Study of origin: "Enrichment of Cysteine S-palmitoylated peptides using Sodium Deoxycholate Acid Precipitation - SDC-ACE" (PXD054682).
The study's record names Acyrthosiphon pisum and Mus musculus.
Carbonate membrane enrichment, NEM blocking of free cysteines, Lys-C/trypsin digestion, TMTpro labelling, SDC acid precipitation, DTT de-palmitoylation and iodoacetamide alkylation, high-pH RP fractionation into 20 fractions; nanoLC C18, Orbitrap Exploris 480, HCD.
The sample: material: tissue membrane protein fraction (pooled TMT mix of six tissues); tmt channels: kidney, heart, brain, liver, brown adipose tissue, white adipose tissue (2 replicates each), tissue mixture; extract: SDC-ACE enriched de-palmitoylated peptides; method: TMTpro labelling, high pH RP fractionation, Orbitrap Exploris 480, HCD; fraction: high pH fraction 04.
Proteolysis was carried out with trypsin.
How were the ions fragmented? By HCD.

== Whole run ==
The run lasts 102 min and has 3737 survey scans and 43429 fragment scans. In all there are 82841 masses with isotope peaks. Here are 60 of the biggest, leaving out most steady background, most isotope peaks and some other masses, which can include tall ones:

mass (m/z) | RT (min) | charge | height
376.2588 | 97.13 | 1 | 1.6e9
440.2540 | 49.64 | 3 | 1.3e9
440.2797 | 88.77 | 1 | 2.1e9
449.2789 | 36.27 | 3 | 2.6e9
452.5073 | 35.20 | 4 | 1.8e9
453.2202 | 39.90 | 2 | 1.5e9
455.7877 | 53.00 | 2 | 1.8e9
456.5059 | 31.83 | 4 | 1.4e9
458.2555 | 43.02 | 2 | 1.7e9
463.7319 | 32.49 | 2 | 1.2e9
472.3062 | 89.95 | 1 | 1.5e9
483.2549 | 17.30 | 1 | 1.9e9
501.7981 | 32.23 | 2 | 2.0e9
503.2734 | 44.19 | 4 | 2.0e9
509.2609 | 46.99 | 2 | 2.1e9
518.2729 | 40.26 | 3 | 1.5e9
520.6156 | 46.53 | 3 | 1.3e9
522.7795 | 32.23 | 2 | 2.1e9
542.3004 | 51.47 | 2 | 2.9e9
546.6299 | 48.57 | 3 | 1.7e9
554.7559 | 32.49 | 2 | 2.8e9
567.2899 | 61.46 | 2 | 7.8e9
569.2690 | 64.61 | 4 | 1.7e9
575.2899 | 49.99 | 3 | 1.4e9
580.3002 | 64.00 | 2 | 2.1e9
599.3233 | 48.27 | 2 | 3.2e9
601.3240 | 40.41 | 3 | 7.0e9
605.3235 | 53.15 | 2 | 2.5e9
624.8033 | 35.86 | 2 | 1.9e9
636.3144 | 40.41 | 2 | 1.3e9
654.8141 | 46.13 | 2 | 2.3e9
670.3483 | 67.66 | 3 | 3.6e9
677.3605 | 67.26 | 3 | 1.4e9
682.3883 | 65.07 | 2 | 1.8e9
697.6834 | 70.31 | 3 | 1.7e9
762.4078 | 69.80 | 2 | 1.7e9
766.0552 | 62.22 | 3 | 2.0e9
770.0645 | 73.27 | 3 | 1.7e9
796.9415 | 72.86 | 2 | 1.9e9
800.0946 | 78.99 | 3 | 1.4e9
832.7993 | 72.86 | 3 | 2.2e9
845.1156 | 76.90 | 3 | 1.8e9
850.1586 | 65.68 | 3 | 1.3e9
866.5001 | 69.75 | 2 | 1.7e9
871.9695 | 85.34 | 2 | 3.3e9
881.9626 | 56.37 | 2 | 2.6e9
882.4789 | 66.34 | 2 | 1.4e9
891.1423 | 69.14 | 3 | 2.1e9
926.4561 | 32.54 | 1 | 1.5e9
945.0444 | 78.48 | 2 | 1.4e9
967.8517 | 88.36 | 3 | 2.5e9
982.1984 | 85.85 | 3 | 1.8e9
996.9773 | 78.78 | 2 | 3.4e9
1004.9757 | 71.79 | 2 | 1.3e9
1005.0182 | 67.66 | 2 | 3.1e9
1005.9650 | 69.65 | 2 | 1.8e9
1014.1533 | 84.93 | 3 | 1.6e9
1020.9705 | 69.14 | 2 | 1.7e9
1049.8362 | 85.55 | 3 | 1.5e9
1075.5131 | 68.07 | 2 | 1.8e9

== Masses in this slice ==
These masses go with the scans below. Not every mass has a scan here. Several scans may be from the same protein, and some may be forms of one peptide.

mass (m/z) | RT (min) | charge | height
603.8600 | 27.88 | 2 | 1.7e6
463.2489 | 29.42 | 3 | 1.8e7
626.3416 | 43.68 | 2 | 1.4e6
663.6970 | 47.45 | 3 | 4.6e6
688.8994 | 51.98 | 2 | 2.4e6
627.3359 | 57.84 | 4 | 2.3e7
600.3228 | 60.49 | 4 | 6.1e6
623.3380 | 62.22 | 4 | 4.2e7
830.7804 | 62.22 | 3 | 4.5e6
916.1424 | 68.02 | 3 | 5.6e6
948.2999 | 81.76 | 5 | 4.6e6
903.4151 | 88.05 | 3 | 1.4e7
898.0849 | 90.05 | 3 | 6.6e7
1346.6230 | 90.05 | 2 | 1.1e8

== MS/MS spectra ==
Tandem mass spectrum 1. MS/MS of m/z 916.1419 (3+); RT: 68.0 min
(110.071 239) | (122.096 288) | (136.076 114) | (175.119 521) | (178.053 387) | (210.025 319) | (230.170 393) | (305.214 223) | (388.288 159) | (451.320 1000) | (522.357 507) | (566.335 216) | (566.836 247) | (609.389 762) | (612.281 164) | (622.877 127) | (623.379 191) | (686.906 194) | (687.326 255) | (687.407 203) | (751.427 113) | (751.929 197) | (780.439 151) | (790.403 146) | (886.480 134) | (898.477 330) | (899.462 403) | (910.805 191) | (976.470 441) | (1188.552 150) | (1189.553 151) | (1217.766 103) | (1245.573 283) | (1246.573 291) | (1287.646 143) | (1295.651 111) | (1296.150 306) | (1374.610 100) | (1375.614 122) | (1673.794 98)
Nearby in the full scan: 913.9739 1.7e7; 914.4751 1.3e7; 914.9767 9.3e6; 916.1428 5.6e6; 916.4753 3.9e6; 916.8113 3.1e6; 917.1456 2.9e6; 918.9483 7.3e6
What it could be:
1. [+304.2071]-RILC[+57.0215]QVGLQEGPDGENSSLVDR (prob. 90%)
Protein: E3 ubiquitin-protein ligase UBR2 (Ubr2, Q6WKZ8)
Fragment ions: 175.119 = y(1), 305.214 = tag ion, 566.335 = b(7)++, 566.836 = b(7)++ M+1, 622.877 = b(8)++, 623.379 = b(8)++ M+1, 686.906 = b(9)++, 687.407 = b(9)++ M+1, 751.427 = b(10)++, 751.929 = b(10)++ M+1, 790.403 = y(7), 976.470 = y(9), 1188.552 = y(11), 1189.553 = y(11) M+1, 1245.573 = y(12), 1246.573 = y(12) M+1, 1374.610 = y(13), 1375.614 = y(13) M+1

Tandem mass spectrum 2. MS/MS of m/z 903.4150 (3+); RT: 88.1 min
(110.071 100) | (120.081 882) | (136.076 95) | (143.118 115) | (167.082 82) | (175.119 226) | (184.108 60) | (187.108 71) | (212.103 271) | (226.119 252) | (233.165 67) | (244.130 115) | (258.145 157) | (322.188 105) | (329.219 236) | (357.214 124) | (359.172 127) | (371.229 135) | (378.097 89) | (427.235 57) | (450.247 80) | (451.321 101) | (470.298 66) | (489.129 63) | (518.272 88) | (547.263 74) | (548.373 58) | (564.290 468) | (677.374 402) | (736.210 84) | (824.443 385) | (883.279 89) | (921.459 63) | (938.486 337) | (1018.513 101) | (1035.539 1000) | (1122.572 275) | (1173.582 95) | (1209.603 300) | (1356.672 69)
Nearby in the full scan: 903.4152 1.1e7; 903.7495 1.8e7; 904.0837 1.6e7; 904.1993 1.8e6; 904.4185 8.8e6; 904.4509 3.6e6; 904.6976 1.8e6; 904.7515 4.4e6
What it could be:
1. VSGILFNDEM[+15.9949]DDFSSPNFINQFR (prob. 99%)
Protein: Glutathione hydrolase 1 proenzyme (Ggt1, Q60928)
Fragment ions: 120.081 = F immonium, 175.119 = y(1), 184.108 = int PN-CO, 187.108 = b(2), 212.103 = int PN, 226.119 = b(3)-H2O, 244.130 = b(3), 258.145 = int SGI, 322.188 = y(2), 329.219 = a(4), 357.214 = b(4), 359.172 = int PNF, 371.229 = int SGIL, 378.097 = int M[+15.9949]DD, 450.247 = y(3), 470.298 = b(5), 518.272 = y(8)++, 547.263 = y(4)-NH3, 564.290 = y(4), 677.374 = y(5), 824.443 = y(6), 921.459 = y(7)-NH3, 938.486 = y(7), 1018.513 = y(8)-NH3, 1035.539 = y(8), 1122.572 = y(9), 1209.603 = y(10), 1356.672 = y(11)

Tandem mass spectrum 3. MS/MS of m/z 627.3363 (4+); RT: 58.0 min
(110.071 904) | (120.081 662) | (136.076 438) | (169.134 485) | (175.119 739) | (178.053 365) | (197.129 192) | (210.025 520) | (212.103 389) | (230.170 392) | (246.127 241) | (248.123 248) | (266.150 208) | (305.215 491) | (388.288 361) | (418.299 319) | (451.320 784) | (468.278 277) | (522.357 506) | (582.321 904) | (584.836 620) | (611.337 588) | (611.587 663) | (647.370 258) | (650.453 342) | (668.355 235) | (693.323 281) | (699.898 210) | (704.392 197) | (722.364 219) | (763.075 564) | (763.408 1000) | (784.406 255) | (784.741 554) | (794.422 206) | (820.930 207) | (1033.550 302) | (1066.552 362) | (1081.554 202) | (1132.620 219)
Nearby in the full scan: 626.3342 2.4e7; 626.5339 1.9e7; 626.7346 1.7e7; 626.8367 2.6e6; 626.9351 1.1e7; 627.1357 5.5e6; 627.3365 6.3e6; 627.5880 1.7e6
What it could be:
1. [+304.2071]-LNDGFK[+304.2071]DEATVTEM[+15.9949]RR (prob. 90%)
Protein: Solute carrier family 12 member 3 (Slc12a3, P59158)
Fragment ions: 120.081 = F immonium, 175.119 = y(1), 305.215 = tag ion, 418.299 = b(1), 611.337 = precursor-CH4SO++++, 611.587 = precursor-CH4SO++++ M+1, 647.370 = b(3), 699.898 = b(7)++, 704.392 = b(4)

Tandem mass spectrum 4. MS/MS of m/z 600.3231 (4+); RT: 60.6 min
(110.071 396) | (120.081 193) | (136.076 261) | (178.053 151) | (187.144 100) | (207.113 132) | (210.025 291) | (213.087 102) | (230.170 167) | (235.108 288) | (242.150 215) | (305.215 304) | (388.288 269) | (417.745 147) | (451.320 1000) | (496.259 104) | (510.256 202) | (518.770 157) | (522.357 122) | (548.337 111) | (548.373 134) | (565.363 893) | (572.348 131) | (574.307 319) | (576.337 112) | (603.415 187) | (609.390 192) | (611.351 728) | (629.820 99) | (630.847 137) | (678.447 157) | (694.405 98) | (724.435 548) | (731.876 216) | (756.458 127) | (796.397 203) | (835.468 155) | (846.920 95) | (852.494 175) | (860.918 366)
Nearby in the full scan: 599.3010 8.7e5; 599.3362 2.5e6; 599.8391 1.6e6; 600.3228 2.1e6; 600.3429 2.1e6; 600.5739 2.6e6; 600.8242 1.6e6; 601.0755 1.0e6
What it could be:
1. RDC[+57.0215]PWK[+304.2071]ISDEEINK[+304.2071] (prob. 99%)
Protein: Solute carrier family 12 member 3 (Slc12a3, P59158)
Fragment ions: 305.215 = tag ion, 451.320 = y(1), 548.337 = y(2)-NH3, 565.363 = y(2), 574.307 = b(6)++, 630.847 = b(7)++, 678.447 = y(3), 731.876 = b(9)++, 796.397 = b(10)++, 860.918 = b(11)++

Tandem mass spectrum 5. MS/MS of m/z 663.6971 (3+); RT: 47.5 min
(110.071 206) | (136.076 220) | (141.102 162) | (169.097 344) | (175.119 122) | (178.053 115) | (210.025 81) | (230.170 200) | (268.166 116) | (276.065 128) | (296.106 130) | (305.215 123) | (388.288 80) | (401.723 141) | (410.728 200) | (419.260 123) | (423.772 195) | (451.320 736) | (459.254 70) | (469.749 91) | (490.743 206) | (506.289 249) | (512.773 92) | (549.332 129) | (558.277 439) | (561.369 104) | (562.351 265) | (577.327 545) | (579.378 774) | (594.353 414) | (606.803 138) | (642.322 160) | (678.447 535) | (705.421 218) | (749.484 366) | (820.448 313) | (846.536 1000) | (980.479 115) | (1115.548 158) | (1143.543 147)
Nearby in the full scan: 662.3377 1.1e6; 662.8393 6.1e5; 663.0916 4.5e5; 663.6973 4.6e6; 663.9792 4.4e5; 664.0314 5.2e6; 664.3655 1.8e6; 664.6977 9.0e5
What it could be:
1. NSAK[+304.2071]DC[+57.0215]YPAVQK[+304.2071] (prob. 99%)
Protein: Importin subunit beta-1 (Kpnb1, P70168)
Fragment ions: 136.076 = Y immonium, 141.102 = int PA-CO, 169.097 = int PA, 268.166 = int PAV, 276.065 = int DC[+57.0215], 305.215 = tag ion, 401.723 = b(5)-H2O++, 410.728 = b(5)++, 423.772 = y(5)++, 451.320 = y(1), 490.743 = b(6)++, 561.369 = y(2)-H2O, 562.351 = y(2)-NH3, 579.378 = y(2), 678.447 = y(3), 705.421 = b(4), 749.484 = y(4), 820.448 = b(5), 846.536 = y(5), 980.479 = b(6), 1115.548 = a(7), 1143.543 = b(7)

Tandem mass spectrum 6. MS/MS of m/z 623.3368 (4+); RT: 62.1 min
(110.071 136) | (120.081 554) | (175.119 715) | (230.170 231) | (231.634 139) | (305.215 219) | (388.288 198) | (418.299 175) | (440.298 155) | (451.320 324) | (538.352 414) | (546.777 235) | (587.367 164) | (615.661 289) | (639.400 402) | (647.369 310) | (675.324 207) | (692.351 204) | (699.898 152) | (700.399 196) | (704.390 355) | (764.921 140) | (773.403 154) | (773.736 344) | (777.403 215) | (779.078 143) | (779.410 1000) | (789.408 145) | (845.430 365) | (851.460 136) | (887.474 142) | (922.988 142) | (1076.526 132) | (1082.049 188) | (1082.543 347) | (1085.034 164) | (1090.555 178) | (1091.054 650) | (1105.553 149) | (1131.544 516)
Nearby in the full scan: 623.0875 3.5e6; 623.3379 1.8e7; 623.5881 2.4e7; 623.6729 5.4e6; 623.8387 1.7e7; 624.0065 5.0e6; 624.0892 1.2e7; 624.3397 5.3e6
Against scan 3, this peptide measures about 16.00 Da lighter. Recurring here: scan 3's b(1), b(3), b(4), b(7)++ and y(1).
What it could be:
1. [+304.2071]-LNDGFK[+304.2071]DEATVTEMRR (prob. 99%)
Protein: Solute carrier family 12 member 3 (Slc12a3, P59158)
Fragment ions: 120.081 = F immonium, 175.119 = y(1), 231.634 = y(3)++, 305.215 = tag ion, 418.299 = b(1), 546.777 = y(9)++, 647.369 = b(3), 675.324 = y(5)-NH3, 692.351 = y(5), 699.898 = b(7)++, 700.399 = b(7)++ M+1, 704.390 = b(4), 773.403 = y(6)-H2O, 851.460 = b(5)

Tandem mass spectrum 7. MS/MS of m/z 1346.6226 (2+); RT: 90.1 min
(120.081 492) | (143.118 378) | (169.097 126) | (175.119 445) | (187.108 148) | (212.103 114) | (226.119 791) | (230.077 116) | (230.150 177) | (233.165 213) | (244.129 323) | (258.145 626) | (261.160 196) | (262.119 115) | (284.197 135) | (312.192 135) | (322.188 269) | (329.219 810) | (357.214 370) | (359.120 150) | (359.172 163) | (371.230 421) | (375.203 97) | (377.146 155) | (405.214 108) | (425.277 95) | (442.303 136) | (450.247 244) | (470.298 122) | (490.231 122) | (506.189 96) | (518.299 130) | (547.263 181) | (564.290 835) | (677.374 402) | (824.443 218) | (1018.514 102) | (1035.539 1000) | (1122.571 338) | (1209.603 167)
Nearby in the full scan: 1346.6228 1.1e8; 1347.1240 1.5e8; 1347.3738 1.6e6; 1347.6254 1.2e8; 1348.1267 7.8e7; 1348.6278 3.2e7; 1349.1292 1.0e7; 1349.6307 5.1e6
Relative to scan 2, this peptide measures about 15.99 Da lighter. Shared peaks include scan 2's y(2), y(3), y(4), y(5), y(6), y(8), y(9) and y(10).
What it could be:
1. VSGILFNDEMDDFSSPNFINQFR (prob. 99%)
Protein: Glutathione hydrolase 1 proenzyme (Ggt1, Q60928)
Fragment ions: 120.081 = F immonium, 169.097 = b(2)-H2O, 175.119 = y(1), 187.108 = b(2), 212.103 = int PN, 226.119 = b(3)-H2O, 230.077 = int ND, 233.165 = int LF-CO, 244.129 = b(3), 258.145 = int SGI, 261.160 = int LF, 262.119 = int FN, 284.197 = int GIL, 322.188 = y(2), 329.219 = a(4), 357.214 = b(4), 359.120 = int NDE, 359.172 = int PNF, 371.230 = int SGIL, 375.203 = int LFN, 377.146 = int FND, 442.303 = a(5), 450.247 = y(3), 470.298 = b(5), 490.231 = int LFND, 506.189 = int FNDE, 547.263 = y(4)-NH3, 564.290 = y(4), 677.374 = y(5), 824.443 = y(6), 1018.514 = y(8)-NH3, 1035.539 = y(8), 1122.571 = y(9), 1209.603 = y(10)

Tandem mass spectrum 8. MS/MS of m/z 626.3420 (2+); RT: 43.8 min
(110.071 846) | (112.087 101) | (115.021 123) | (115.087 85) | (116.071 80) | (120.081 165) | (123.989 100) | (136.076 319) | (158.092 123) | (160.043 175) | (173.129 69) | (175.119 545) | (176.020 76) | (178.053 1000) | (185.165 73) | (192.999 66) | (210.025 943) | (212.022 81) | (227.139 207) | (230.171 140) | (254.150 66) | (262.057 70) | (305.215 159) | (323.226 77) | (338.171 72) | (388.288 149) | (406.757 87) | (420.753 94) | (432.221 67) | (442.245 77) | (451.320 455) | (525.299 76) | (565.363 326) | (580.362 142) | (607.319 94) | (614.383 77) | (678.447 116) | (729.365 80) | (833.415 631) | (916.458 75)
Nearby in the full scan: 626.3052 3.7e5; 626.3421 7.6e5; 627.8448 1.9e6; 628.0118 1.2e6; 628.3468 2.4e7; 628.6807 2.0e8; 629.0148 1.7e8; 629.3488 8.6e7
Compared with scan 4, the neutral mass is about 1146.59 Da lighter. Shared peaks include that scan's y(1), y(2) and y(3).
What it could be:
1. ISDEEINK[+304.2071] (prob. 55%)
Protein: Solute carrier family 12 member 3 (Slc12a3, P59158), if the peptide is right
Fragment ions: 173.129 = a(2), 305.215 = tag ion, 451.320 = y(1), 565.363 = y(2), 678.447 = y(3)

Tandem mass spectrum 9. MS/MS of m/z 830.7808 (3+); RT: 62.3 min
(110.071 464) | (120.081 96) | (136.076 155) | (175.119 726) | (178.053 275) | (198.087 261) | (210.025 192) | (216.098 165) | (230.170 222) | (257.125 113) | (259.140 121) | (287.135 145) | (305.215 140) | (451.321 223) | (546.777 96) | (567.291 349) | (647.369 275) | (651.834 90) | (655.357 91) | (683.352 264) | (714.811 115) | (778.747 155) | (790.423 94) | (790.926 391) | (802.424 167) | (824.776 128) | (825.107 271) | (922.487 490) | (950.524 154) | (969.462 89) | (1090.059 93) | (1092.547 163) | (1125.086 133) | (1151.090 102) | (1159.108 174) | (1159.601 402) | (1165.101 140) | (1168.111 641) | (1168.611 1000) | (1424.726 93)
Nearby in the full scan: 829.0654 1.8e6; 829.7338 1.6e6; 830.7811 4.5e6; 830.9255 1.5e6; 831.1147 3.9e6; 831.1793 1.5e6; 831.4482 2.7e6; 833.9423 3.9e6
Same neutral mass as scan 6, at another charge and at about the same time. The peaks in common include that scan's b(3), y(1) and y(9)++.
What it could be:
1. [+304.2071]-LNDGFK[+304.2071]DEATVTEMRR (prob. 90%)
Protein: Solute carrier family 12 member 3 (Slc12a3, P59158)
Fragment ions: 120.081 = F immonium, 175.119 = y(1), 305.215 = tag ion, 546.777 = y(9)++, 647.369 = b(3), 790.926 = b(9)-H2O++, 824.776 = precursor-H2O+++, 825.107 = precursor-NH3+++, 922.487 = y(13)++, 950.524 = b(12)++, 1092.547 = y(9)

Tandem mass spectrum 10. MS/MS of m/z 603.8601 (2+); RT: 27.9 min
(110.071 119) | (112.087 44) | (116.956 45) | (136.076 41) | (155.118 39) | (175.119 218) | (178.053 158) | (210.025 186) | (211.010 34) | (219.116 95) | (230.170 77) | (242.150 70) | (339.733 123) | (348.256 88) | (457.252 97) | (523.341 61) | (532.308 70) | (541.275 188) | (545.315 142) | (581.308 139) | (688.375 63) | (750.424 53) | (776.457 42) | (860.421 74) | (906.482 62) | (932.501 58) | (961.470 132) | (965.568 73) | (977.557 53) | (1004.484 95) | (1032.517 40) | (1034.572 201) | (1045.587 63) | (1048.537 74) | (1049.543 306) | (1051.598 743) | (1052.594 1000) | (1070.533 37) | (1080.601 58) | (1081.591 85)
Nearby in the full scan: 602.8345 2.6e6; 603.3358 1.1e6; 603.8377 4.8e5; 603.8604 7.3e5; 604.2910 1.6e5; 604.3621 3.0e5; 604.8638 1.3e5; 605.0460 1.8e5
What it could be:
1. AAVATDAK[+304.2071]R (prob. 45%)
Protein: Glutathione hydrolase 1 proenzyme (Ggt1, Q60928), if the peptide is right
Fragment ions: 112.087 = R-NH3 immonium, 175.119 = y(1), 242.150 = b(3), 776.457 = y(4)-NH3, 965.568 = y(6)

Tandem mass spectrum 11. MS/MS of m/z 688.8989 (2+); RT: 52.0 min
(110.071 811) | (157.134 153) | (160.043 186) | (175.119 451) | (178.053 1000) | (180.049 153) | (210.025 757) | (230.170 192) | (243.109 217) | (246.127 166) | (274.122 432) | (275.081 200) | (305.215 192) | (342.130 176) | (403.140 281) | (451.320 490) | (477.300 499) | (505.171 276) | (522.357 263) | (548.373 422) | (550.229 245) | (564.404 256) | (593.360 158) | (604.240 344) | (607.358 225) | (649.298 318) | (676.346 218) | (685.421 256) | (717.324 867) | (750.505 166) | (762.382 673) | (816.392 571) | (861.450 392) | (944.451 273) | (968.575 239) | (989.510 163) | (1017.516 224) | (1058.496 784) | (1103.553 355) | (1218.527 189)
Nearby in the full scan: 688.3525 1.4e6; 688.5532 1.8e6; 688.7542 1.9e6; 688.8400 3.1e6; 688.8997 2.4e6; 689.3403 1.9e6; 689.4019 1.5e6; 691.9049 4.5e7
What it could be:
1. LIDVNHYAK[+304.2071] (prob. 55%)
Protein: Spectrin alpha chain, non-erythrocytic 1 (Sptan1, P16546), if the peptide is right
Fragment ions: 110.071 = H immonium, 305.215 = tag ion, 451.320 = y(1), 522.357 = y(2), 685.421 = y(3)

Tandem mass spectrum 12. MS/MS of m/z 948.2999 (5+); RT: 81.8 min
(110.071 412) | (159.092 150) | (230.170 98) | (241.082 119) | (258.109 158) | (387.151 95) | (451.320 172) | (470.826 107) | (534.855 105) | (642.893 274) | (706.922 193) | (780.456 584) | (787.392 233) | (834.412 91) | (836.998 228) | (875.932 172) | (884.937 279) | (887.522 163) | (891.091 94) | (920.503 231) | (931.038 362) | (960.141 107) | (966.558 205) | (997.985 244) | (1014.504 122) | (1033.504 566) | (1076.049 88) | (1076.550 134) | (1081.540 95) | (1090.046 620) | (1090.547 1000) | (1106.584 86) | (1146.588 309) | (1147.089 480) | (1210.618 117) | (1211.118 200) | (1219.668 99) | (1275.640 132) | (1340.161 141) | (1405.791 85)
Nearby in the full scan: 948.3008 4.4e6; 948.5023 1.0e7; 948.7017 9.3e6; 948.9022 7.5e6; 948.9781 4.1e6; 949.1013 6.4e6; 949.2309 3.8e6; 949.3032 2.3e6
What it could be:
1. MREGLNVSEALQTHTTPEALIQEEQASTIFQSEQGK[+304.2071]K[+304.2071] (prob. 90%)
Protein: Solute carrier family 12 member 3 (Slc12a3, P59158)
Fragment ions: 110.071 = H immonium, 258.109 = int QE, 387.151 = int QEE, 451.320 = y(1), 470.826 = y(3)++, 534.855 = y(4)++, 642.893 = y(6)++, 706.922 = y(7)++, 780.456 = y(8)++, 834.412 = b(15)++, 836.998 = y(9)++, 875.932 = b(16)-H2O++, 884.937 = b(16)++, 887.522 = y(10)++, 931.038 = y(11)++, 966.558 = y(12)++, 997.985 = b(18)++, 1033.504 = b(19)++, 1081.540 = b(20)-NH3++, 1090.046 = b(20)++, 1090.547 = b(20)++ M+1, 1146.588 = b(21)++, 1147.089 = b(21)++ M+1, 1210.618 = b(22)++, 1211.118 = b(22)++ M+1

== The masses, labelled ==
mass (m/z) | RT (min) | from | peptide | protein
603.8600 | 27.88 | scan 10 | AAVATDAK[+304.2071]R (only a guess) | Ggt1, if the peptide is right
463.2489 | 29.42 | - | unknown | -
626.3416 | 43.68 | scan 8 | ISDEEINK[+304.2071] (uncertain) | Slc12a3, if the peptide is right
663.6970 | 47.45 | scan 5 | NSAK[+304.2071]DC[+57.0215]YPAVQK[+304.2071] | Kpnb1
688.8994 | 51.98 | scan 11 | LIDVNHYAK[+304.2071] (uncertain) | Sptan1, if the peptide is right
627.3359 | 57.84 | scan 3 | [+304.2071]-LNDGFK[+304.2071]DEATVTEM[+15.9949]RR | Slc12a3
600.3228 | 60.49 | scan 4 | RDC[+57.0215]PWK[+304.2071]ISDEEINK[+304.2071] | Slc12a3
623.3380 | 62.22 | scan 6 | [+304.2071]-LNDGFK[+304.2071]DEATVTEMRR | Slc12a3
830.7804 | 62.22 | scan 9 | [+304.2071]-LNDGFK[+304.2071]DEATVTEMRR | Slc12a3
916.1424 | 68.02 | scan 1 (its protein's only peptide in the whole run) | [+304.2071]-RILC[+57.0215]QVGLQEGPDGENSSLVDR | Ubr2 (rests on one peptide)
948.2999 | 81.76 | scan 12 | MREGLNVSEALQTHTTPEALIQEEQASTIFQSEQGK[+304.2071]K[+304.2071] | Slc12a3
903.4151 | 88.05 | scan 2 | VSGILFNDEM[+15.9949]DDFSSPNFINQFR | Ggt1
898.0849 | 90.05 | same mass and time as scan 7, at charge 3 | VSGILFNDEMDDFSSPNFINQFR | Ggt1
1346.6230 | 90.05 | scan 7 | VSGILFNDEMDDFSSPNFINQFR | Ggt1

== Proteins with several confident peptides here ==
- Scans 3, 4, 6, 9 and 12: 3 peptides of Solute carrier family 12 member 3 (Slc12a3, P59158). These scans cover residues 774-810 and 901-929 of its 1002 residues. Scan 8 may belong here too.